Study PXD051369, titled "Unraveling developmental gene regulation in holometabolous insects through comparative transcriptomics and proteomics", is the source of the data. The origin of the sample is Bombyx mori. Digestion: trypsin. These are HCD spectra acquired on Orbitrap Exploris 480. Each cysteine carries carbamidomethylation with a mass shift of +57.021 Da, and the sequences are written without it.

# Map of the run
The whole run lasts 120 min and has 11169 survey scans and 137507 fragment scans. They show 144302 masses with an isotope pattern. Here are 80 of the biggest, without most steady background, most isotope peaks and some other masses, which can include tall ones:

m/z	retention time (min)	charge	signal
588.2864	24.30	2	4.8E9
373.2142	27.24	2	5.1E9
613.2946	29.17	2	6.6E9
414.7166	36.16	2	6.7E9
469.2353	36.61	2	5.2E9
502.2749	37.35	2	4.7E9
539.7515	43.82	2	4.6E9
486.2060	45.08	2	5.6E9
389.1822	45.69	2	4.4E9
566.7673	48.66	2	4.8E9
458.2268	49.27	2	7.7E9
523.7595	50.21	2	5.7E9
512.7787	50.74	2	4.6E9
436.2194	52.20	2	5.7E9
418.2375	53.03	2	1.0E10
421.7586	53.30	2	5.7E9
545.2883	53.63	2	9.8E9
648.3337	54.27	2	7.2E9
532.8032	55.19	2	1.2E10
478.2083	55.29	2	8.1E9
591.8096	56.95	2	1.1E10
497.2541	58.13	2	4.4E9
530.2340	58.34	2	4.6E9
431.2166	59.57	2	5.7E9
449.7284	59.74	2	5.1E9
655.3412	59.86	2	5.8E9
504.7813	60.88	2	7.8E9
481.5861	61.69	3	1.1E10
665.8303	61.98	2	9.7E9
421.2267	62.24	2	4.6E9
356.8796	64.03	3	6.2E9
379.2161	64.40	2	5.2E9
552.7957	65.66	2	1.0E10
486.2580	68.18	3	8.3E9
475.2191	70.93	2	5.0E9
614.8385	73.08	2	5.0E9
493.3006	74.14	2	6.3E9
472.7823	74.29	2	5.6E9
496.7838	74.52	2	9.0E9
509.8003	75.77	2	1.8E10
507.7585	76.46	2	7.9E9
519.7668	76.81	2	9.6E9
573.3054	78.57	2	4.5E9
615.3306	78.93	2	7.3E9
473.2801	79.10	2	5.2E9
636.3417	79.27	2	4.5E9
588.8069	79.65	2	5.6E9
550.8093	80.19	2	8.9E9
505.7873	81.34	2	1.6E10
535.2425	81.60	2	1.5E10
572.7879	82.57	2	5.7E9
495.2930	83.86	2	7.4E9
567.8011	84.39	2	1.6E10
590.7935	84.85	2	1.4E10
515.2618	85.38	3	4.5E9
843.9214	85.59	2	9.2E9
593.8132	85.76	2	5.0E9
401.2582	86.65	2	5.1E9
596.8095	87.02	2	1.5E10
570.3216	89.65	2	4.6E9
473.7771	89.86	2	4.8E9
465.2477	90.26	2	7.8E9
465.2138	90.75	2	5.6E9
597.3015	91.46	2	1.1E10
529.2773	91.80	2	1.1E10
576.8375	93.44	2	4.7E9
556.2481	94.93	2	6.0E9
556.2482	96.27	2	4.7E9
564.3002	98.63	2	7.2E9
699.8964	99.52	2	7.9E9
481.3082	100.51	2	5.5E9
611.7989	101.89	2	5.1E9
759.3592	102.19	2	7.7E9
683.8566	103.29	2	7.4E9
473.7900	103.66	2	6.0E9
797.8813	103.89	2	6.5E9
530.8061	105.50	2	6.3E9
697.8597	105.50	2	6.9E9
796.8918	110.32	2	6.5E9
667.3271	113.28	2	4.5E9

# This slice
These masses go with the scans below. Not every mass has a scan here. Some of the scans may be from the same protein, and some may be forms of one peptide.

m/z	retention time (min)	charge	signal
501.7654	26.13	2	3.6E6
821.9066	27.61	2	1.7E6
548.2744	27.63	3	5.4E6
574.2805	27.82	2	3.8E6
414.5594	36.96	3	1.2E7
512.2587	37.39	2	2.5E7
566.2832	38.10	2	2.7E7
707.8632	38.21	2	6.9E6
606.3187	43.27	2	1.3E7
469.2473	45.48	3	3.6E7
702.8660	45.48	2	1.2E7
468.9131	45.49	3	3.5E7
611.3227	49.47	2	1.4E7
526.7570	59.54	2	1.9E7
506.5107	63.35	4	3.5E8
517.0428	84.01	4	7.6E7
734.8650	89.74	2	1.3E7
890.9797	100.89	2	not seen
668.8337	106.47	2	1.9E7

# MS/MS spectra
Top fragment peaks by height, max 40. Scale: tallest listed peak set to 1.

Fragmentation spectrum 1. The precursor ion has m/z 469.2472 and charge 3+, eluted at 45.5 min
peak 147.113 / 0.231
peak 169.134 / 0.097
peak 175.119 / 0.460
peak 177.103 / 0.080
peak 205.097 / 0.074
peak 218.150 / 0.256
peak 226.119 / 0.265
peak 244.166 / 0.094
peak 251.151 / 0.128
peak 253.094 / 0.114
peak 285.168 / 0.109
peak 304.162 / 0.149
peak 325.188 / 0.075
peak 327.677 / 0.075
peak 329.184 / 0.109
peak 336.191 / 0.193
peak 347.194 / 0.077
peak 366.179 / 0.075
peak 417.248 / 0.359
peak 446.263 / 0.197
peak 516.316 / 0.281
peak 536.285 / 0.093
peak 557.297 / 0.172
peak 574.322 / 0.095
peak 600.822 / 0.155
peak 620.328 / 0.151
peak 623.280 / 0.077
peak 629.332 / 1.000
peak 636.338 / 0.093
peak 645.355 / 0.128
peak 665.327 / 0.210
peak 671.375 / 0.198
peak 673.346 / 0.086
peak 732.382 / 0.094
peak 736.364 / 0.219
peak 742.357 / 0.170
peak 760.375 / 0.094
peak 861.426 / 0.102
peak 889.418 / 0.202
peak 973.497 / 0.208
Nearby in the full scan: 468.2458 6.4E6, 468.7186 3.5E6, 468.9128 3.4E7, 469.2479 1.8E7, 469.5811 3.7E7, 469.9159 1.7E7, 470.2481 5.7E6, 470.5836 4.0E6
Peaks accounted for:
ion	m/z
y1	175.12
y2	304.16
y3	417.25
y4	516.32
y5	645.36
y9	973.50
y11^2	600.82
y12^2	629.33
b2	205.10
b7	673.35
b8	760.38
b9	889.42
y12-H2O^2	620.33
a2	177.10
a8	732.38
a9	861.43
int GAR	285.17
Assignment: FGARPSGSEVLER as its M+1 isotope 0.99

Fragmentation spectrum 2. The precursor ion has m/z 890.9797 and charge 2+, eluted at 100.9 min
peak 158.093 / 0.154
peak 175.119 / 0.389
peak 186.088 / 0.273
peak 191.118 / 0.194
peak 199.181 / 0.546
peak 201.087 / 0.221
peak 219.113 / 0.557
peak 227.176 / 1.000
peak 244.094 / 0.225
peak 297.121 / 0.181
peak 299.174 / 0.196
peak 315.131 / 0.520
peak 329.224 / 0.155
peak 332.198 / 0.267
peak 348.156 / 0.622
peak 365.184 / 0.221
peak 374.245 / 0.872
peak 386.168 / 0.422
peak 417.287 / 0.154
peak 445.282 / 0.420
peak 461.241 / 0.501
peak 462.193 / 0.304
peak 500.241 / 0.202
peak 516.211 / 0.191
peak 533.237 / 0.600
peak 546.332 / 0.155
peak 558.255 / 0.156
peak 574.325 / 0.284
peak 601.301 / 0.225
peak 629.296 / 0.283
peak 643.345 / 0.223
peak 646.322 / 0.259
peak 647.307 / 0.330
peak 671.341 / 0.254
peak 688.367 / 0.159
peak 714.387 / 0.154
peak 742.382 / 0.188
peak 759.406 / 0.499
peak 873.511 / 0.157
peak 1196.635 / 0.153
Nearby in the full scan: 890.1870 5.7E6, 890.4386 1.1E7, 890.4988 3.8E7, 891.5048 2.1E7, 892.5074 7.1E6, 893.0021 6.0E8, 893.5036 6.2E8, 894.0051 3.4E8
Peaks accounted for:
ion	m/z
y10	1196.64
Assignment: VKDEILNYVLQGDFK 0.60

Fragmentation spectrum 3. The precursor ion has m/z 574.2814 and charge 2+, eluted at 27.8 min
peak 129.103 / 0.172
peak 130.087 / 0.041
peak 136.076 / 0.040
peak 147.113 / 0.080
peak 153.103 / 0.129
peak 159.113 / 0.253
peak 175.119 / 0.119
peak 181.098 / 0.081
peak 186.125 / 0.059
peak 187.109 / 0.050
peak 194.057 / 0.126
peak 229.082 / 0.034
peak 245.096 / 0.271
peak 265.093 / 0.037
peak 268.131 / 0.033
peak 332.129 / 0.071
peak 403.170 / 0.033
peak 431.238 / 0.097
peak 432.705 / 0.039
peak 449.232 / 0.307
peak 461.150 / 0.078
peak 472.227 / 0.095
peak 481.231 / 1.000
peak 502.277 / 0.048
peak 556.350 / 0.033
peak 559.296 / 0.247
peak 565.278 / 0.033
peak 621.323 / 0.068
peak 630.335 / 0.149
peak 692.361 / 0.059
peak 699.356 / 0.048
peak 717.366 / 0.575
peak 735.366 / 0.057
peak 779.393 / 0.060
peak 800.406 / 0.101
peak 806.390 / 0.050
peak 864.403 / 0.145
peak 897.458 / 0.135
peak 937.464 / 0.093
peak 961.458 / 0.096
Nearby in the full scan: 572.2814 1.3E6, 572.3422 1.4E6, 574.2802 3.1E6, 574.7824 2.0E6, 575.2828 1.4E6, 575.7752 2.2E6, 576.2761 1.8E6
Peaks accounted for:
ion	m/z
y1	175.12
y5	431.24
y6	502.28
y7	559.30
y8	630.34
y9	717.37
y10	864.40
y10^2	432.71
y11	961.46
y11^2	481.23
b2	187.11
y9-H2O	699.36
y10-CH4SO	800.41
y11-CH4SO	897.46
y11-CH4SO^2	449.23
y11-H2O^2	472.23
a2	159.11
precursor-H2O^2	565.28
int PM(+15.99)	245.10
int PM(+15.99)S	332.13
Assignment: SVPM(+15.99)SAGAGAAGR 0.99

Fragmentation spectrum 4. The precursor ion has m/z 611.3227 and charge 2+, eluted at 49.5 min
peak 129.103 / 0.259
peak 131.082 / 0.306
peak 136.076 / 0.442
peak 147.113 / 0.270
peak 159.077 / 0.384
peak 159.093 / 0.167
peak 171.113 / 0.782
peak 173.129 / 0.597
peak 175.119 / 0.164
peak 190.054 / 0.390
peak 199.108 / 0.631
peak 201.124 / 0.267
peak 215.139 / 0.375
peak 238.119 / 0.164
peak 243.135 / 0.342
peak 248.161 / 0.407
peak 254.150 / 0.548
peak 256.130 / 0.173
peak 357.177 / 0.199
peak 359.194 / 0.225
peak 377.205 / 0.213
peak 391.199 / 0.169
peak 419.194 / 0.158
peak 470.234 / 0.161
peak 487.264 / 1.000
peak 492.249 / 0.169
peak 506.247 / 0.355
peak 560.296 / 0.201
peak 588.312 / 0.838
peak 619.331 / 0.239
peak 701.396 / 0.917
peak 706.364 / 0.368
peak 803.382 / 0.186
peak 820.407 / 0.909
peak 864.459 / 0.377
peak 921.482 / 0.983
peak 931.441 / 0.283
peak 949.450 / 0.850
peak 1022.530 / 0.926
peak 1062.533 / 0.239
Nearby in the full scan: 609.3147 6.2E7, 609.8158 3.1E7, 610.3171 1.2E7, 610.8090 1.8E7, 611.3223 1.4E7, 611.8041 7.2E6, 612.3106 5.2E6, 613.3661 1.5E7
Peaks accounted for:
ion	m/z
y1	175.12
y5	487.26
y6	588.31
y7	701.40
y8	864.46
y9	921.48
y10	1022.53
y11^2	560.30
b2	199.11
b4	357.18
y5-NH3	470.23
a2	171.11
int TG-CO	131.08
int TG	159.08
int LT	215.14
int PTG-H2O	238.12
int PTG	256.13
int PTGY	419.19
Y immonium	136.08
Assignment: TPTGYLTPASGR as its M+1 isotope 0.99

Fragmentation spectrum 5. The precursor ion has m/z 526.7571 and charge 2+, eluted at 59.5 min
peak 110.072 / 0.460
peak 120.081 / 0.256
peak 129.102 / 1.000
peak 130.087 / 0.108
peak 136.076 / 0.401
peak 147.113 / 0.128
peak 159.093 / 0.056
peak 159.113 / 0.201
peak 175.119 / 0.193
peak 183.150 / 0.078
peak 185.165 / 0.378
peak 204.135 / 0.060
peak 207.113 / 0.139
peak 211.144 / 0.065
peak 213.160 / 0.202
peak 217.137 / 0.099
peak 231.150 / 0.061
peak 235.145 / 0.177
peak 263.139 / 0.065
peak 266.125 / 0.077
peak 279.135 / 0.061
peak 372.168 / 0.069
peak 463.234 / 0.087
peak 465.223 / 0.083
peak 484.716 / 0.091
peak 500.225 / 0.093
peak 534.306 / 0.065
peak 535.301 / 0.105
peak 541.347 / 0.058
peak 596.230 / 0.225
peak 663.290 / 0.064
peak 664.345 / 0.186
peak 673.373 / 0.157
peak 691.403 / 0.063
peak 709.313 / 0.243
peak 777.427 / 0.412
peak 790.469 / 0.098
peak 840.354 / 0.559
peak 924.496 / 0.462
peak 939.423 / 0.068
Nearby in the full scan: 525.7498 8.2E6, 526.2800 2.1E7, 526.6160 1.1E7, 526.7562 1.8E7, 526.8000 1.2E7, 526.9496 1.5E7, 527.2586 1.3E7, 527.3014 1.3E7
Peaks accounted for:
ion	m/z
y1	175.12
y4	596.23
y5	709.31
y6	840.35
y7	939.42
b2	213.16
a2	185.17
Assignment: LVMLCTCR 0.99
Likely co-fragmented peptide: SFHQYLKPLMQGK (3+), giving y1 147.11, y2 204.14, b3 372.17, y4 463.23, b4 500.23, b5 663.29, y6 673.37

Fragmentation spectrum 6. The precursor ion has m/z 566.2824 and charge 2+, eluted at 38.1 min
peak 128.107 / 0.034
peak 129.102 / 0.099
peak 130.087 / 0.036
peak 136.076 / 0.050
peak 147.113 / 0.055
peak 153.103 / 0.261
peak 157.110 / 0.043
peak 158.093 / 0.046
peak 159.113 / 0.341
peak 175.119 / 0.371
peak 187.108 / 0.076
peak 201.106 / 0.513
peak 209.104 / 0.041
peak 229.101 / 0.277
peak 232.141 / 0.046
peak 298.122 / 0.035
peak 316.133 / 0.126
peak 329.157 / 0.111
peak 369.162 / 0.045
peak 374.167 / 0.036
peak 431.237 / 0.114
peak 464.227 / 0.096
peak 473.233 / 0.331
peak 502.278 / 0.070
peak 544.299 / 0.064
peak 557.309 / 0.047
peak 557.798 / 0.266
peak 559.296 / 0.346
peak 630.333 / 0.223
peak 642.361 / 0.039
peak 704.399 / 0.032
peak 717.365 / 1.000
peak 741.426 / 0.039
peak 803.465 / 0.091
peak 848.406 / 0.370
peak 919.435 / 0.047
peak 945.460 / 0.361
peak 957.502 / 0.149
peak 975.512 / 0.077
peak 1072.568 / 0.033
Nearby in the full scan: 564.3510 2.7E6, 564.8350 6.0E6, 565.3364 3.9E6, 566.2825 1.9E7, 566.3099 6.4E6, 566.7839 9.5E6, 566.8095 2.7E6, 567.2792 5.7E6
Against scan 3, this peptide measures about 16.00 Da lighter. Recurring here: scan 3's b2, y1, y5, y6, y7, y8 and y9. Moved by the same mass, divided by the ion's charge: scan 3's y10 to 848.41, y11 to 945.46, y11^2 to 473.23.
Peaks accounted for:
ion	m/z
y1	175.12
y2	232.14
y5	431.24
y6	502.28
y7	559.30
y8	630.33
y9	717.37
y10	848.41
y11	945.46
y11^2	473.23
b2	187.11
y1-H2O	157.11
y1-NH3	158.09
y11-H2O^2	464.23
a2	159.11
int PM-CO	201.11
int PM	229.10
int PMS-H2O	298.12
int PMS	316.13
Assignment: SVPMSAGAGAAGR 0.99
Likely co-fragmented peptide: RGDVITVTDR (2+), giving b3 329.16, b6 642.36, y6 704.40, b7 741.43, y7 803.47, b9 957.50, y9 975.51

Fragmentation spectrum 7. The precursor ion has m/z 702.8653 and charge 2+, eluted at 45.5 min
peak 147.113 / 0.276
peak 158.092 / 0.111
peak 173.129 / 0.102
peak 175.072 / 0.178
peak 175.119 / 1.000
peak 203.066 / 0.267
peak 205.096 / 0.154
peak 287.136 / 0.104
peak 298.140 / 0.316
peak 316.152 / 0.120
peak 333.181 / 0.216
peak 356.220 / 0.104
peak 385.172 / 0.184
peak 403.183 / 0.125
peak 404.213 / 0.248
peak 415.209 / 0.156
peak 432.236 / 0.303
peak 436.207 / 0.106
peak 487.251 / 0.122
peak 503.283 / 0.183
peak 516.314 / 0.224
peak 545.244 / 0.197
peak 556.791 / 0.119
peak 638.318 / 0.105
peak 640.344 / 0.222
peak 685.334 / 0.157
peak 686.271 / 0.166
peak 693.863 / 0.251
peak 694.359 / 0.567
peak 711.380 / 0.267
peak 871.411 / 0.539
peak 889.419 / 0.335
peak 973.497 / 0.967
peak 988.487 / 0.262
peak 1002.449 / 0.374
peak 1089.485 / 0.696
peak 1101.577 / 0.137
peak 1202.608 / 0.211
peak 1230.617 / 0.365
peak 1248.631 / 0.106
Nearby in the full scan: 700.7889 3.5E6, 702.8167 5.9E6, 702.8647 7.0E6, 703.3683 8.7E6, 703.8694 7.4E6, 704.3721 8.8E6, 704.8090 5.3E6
Peaks accounted for:
ion	m/z
y1	175.12
y4	516.31
y9	973.50
y9^2	487.25
b2	205.10
b4	432.24
b9	889.42
b10	988.49
b11	1101.58
b12	1230.62
y1-NH3	158.09
y2-NH3	287.14
y10-NH3^2	556.79
b4-NH3	415.21
b9-H2O	871.41
b9-H2O^2	436.21
precursor-H2O^2	693.86
precursor-NH3^2	694.36
Assignment: FGARPSGSEVLER 0.99
Likely co-fragmented peptide: DSLSMCAHVAGEK (2+), giving y1 147.11, b2 203.07, b3 316.15, b4 403.18, y4 404.21, y5 503.28, y6 640.34, y7 711.38, y9 1002.45, y10 1089.49

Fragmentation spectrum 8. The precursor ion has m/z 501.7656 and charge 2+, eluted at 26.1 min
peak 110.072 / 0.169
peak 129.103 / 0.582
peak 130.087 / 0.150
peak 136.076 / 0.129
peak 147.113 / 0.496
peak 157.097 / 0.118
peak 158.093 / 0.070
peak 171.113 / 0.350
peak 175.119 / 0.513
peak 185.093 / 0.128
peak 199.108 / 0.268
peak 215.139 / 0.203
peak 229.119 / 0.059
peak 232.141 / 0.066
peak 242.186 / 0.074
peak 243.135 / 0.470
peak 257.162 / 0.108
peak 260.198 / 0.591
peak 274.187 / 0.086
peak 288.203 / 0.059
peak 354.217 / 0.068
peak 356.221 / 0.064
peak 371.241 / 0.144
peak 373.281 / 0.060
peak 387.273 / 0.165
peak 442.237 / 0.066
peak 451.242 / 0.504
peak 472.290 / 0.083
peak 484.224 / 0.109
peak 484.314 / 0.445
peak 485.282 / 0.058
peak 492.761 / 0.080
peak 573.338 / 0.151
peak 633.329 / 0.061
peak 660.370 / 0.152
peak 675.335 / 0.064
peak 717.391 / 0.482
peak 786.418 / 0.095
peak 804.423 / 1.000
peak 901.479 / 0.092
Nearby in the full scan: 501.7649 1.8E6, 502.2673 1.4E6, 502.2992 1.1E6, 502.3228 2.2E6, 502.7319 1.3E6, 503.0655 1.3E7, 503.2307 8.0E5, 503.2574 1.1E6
Peaks accounted for:
ion	m/z
y1	175.12
y2	274.19
y3	371.24
y4	472.29
y5	573.34
y6	660.37
y7	717.39
y8	804.42
y9	901.48
y9^2	451.24
b2	199.11
y1-NH3	158.09
y2-NH3	257.16
y3-NH3	354.22
y8-H2O	786.42
y9-H2O^2	442.24
a2	171.11
precursor-H2O^2	492.76
int PS-CO	157.10
int PS	185.09
Assignment: TPSGSTTPVR 0.99

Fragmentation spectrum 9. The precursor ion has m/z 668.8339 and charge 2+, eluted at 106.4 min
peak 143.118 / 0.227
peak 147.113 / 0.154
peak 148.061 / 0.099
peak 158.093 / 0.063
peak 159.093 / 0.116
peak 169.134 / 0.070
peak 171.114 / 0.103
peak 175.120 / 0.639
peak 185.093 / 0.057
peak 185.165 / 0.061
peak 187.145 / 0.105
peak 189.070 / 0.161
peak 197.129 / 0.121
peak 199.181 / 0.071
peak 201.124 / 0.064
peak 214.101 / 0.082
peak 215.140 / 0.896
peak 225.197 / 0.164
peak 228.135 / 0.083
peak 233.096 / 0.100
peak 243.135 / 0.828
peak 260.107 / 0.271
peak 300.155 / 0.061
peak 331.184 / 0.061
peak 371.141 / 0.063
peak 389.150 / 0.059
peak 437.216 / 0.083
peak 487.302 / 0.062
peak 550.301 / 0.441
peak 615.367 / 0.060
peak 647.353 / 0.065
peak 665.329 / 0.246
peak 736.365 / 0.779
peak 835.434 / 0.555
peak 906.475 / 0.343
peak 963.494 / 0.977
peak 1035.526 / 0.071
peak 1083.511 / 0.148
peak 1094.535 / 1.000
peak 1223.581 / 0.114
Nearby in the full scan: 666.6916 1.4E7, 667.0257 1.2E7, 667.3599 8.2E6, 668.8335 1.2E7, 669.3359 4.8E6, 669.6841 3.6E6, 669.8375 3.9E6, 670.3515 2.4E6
Peaks accounted for:
ion	m/z
y1	175.12
y3	437.22
y4	550.30
y5	665.33
y6	736.37
y7	835.43
y8	906.48
y9	963.49
y10	1094.54
y11	1223.58
b2	243.14
y1-NH3	158.09
a2	215.14
int AV-CO	143.12
int AV	171.11
int MG	189.07
int GAV	228.14
int MGA	260.11
int ADL	300.16
int EMGA	389.15
Assignment: LEMGAVADLFDR 0.99

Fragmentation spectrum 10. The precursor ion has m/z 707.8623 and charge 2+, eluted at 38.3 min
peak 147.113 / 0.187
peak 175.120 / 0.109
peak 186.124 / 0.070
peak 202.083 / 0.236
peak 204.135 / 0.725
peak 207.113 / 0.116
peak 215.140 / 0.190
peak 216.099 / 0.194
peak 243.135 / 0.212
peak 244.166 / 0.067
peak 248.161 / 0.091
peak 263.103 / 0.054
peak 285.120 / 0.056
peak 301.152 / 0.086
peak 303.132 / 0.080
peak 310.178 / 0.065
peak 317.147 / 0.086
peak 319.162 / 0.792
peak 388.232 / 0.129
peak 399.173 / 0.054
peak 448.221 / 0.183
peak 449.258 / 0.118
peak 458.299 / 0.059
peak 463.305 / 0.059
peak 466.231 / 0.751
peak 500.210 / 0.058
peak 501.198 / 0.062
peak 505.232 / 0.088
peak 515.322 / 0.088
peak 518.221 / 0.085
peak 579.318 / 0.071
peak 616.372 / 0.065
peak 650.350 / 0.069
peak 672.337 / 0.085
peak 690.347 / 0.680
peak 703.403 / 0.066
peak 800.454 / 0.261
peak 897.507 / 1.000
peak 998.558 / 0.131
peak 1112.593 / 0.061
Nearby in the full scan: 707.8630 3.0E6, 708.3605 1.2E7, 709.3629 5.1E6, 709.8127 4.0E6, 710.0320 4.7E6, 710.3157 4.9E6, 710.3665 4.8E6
Peaks accounted for:
ion	m/z
y1	147.11
y2	248.16
y4	458.30
y5	515.32
y6	616.37
y7	703.40
y8	800.45
y9	897.51
y9^2	449.26
y10	998.56
y11	1112.59
b2	202.08
b3	303.13
b5	518.22
b3-H2O	285.12
b5-H2O	500.21
b5-NH3	501.20
int TNT	317.15
Assignment: SNTNTPPSTGPITK 0.99

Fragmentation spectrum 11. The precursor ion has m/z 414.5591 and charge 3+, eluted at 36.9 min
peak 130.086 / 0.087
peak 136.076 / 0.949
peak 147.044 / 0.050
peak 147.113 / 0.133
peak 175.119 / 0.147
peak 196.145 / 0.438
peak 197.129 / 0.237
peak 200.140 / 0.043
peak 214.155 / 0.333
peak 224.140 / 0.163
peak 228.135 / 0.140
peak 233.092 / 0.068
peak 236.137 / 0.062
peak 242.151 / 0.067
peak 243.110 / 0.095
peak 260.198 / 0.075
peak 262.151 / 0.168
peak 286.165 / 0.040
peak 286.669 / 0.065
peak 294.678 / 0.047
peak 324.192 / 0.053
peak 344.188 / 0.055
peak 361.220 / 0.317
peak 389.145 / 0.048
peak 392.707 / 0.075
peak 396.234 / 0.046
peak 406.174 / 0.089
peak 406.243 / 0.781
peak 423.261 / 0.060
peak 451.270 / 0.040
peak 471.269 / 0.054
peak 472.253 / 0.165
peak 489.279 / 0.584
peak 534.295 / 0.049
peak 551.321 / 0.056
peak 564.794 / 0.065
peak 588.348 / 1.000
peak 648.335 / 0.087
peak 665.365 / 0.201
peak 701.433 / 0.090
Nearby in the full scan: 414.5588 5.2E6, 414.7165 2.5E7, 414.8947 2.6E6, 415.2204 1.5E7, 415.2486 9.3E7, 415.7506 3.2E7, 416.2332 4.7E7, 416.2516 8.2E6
Peaks accounted for:
ion	m/z
y1	175.12
y5^2	286.67
y7^2	392.71
y11^2	564.79
Assignment: LGVSTPN(+0.98)GSRPR 0.45

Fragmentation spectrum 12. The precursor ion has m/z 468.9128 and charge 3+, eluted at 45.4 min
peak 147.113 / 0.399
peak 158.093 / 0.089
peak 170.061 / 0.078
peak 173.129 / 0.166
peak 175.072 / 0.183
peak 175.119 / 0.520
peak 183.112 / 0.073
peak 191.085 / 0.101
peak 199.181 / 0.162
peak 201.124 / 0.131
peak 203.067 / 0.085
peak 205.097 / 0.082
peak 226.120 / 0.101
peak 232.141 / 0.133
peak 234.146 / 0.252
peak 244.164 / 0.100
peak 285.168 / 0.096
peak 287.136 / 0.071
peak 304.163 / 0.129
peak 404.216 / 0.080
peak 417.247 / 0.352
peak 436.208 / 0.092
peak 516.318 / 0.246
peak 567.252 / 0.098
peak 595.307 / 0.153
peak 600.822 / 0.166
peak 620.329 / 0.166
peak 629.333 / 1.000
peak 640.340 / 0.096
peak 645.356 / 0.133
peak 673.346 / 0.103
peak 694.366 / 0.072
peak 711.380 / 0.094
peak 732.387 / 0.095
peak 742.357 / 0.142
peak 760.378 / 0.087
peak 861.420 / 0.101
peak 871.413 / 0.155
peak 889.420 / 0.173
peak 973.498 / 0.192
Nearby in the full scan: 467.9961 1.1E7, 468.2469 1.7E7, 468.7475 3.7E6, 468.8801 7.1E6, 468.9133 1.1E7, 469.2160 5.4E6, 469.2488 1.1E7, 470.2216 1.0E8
Same neutral mass as scan 7, at another charge and at about the same time. The peaks in common include that scan's b2, b9, y1, y4 and y9.
Peaks accounted for:
ion	m/z
y1	175.12
y2	304.16
y3	417.25
y4	516.32
y5	645.36
y6	732.39
y9	973.50
y11^2	600.82
y12^2	629.33
b2	205.10
b7	673.35
b8	760.38
b9	889.42
y1-NH3	158.09
y2-NH3	287.14
y12-H2O^2	620.33
b9-H2O	871.41
b9-H2O^2	436.21
a9	861.42
int GAR	285.17
Assignment: FGARPSGSEVLER 0.99

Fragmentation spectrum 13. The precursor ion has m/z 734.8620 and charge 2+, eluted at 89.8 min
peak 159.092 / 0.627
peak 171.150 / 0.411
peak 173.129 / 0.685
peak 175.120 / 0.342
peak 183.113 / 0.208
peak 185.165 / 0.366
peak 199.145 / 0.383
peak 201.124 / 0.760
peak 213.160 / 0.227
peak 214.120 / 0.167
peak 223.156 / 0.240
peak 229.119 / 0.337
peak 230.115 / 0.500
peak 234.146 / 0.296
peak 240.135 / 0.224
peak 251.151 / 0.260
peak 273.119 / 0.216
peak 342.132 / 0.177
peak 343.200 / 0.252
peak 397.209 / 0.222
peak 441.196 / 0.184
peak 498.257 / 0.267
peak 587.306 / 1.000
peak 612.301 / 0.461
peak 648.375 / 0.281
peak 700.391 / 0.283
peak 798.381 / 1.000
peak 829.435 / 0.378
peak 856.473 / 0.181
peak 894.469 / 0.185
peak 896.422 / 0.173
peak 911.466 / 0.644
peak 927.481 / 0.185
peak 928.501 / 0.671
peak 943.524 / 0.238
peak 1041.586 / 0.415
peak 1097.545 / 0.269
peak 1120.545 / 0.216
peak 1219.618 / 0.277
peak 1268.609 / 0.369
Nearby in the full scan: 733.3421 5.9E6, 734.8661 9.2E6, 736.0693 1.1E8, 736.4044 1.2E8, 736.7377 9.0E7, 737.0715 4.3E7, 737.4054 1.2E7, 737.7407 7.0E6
Peaks accounted for:
ion	m/z
y2	234.15
y3	397.21
y4	498.26
y5	612.30
y6	798.38
y7	911.47
y8	1097.55
y10	1268.61
b2	201.12
b2-H2O	183.11
b3-H2O	240.14
a2	173.13
int TGN	273.12
W immonium	159.09
Assignment: VTGNWLWNTYSK 0.90

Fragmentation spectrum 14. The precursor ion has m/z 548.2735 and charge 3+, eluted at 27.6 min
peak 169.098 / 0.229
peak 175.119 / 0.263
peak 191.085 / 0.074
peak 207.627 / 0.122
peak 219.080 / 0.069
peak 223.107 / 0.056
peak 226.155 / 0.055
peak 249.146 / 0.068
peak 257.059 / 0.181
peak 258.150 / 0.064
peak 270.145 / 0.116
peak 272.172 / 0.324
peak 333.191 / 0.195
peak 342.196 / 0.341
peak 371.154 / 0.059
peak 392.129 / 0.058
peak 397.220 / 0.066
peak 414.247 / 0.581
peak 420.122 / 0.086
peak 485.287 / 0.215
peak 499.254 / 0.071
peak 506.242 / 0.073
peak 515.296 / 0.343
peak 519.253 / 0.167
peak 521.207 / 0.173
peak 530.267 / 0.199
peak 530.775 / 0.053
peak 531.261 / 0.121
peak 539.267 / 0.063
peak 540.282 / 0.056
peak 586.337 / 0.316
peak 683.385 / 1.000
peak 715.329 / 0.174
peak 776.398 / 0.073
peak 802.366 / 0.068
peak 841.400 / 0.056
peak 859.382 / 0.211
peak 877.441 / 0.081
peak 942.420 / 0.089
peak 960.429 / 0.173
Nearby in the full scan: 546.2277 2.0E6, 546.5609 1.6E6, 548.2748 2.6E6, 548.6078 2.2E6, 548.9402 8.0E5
Peaks accounted for:
ion	m/z
y1	175.12
y4	414.25
y4^2	207.63
y5	515.30
y5^2	258.15
y6	586.34
y7	683.39
y7^2	342.20
b2	226.16
b5	499.25
b7	715.33
b8	802.37
b9	859.38
b10	960.43
y4-NH3	397.22
y5-H2O^2	249.15
y7-H2O^2	333.19
b10-H2O	942.42
int PA	169.10
int TPA	270.15
Assignment: KPSDASESGTPATPAAR 0.99

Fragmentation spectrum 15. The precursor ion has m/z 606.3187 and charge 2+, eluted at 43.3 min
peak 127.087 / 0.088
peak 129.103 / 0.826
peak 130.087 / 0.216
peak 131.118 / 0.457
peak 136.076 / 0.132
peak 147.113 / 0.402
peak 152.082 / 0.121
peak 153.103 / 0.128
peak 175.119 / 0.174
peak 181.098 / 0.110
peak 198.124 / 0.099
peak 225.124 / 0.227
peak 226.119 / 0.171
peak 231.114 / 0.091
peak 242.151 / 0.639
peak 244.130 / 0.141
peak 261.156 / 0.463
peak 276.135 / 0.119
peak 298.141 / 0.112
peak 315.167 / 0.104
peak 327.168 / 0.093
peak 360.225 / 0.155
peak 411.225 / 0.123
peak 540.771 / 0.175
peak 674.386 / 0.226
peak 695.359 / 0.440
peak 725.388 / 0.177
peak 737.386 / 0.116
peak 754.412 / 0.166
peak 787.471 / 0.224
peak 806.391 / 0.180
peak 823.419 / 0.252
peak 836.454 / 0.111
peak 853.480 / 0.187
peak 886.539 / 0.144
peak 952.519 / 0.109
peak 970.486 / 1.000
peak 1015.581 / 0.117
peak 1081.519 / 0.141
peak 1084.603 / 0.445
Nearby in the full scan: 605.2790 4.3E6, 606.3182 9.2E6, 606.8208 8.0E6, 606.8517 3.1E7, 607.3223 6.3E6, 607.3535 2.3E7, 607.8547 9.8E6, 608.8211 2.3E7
Peaks accounted for:
ion	m/z
y1	147.11
y7	695.36
y8	823.42
y9	970.49
b2	242.15
y1-H2O	129.10
y1-NH3	130.09
y8-NH3	806.39
y10-NH3	1081.52
y10-H2O^2	540.77
b2-NH3	225.12
Assignment: IQFQSSSSTVK 0.90

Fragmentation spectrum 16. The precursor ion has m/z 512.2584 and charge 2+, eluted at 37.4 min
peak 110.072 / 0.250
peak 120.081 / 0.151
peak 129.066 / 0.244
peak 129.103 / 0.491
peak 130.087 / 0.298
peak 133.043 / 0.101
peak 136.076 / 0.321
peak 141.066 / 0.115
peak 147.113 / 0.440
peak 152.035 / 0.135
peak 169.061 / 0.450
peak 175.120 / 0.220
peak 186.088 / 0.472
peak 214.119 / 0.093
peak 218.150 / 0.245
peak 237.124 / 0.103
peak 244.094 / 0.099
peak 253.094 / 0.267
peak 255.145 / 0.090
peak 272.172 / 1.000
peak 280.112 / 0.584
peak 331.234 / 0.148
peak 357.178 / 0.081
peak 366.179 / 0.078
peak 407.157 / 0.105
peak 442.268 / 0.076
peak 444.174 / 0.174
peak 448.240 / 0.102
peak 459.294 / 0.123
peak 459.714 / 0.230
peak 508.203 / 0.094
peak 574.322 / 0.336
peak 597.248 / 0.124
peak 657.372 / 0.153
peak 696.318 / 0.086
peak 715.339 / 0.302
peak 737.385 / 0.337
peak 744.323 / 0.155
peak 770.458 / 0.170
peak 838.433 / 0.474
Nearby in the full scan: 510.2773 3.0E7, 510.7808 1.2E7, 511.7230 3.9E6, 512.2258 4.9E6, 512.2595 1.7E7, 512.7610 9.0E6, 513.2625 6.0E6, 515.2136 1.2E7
Peaks accounted for:
ion	m/z
y1	147.11
y2	218.15
y3	331.23
y4	459.29
y5	574.32
y6	737.39
y7	838.43
b2	186.09
y1-H2O	129.10
y1-NH3	130.09
y4-NH3	442.27
b2-NH3	169.06
int DQL	357.18
int YDQ	407.16
int QTYD	508.20
Y immonium	136.08
Assignment: GQTYDQLAK 0.99

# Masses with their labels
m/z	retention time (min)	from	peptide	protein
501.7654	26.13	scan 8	TPSGSTTPVR	Microtubule-actin cross-linking factor 1 (A0A8R2M5C6)
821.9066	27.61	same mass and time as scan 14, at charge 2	KPSDASESGTPATPAAR	Microtubule-actin cross-linking factor 1 (A0A8R2M5C6)
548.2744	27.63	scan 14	KPSDASESGTPATPAAR	Microtubule-actin cross-linking factor 1 (A0A8R2M5C6)
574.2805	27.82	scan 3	SVPM(+15.99)SAGAGAAGR	Microtubule-actin cross-linking factor 1 (A0A8R2M5C6)
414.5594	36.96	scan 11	LGVSTPN(+0.98)GSRPR (only a guess)	Microtubule-actin cross-linking factor 1 (A0A8R2M5C6), if the peptide is right
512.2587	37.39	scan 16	GQTYDQLAK	Carboxypeptidase Q (A0A8R2ALN5)
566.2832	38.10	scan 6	SVPMSAGAGAAGR	Microtubule-actin cross-linking factor 1 (A0A8R2M5C6)
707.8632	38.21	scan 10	SNTNTPPSTGPITK	Microtubule-actin cross-linking factor 1 (A0A8R2M5C6)
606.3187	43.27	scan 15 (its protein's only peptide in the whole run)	IQFQSSSSTVK	Uncharacterized protein (B3GQB7) (rests on one peptide)
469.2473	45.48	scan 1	FGARPSGSEVLER as its M+1 isotope	Carboxypeptidase Q (A0A8R2ALN5)
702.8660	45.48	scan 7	FGARPSGSEVLER	Carboxypeptidase Q (A0A8R2ALN5)
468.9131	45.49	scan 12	FGARPSGSEVLER	Carboxypeptidase Q (A0A8R2ALN5)
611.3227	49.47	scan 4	TPTGYLTPASGR as its M+1 isotope	Microtubule-actin cross-linking factor 1 (A0A8R2M5C6)
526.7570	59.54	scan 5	LVMLCTCR	Microtubule-actin cross-linking factor 1 (A0A8R2M5C6)
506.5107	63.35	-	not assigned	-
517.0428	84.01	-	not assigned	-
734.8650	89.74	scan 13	VTGNWLWNTYSK	Acyl-coenzyme A oxidase (A0A8R2AS21)
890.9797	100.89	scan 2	VKDEILNYVLQGDFK (uncertain)	Carboxypeptidase Q (A0A8R2ALN5), if the peptide is right
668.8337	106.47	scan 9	LEMGAVADLFDR	Microtubule-actin cross-linking factor 1 (A0A8R2M5C6)

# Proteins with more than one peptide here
- Scans 1, 7, 12 and 16: 2 peptides of Carboxypeptidase Q (101744086, A0A8R2ALN5). These scans cover residues 61-69 and 74-86 of its 472 residues. Scan 2 may belong here too.
- Scans 3, 4, 5, 6, 8, 9, 10 and 14: 7 peptides of Microtubule-actin cross-linking factor 1 (A0A8R2M5C6). These scans cover residues 8973-8984, 9023-9030, 9116-9129, 9137-9149, 9261-9272, 9449-9458 and 9471-9487 of its 9504 residues. Scan 11 may belong here too.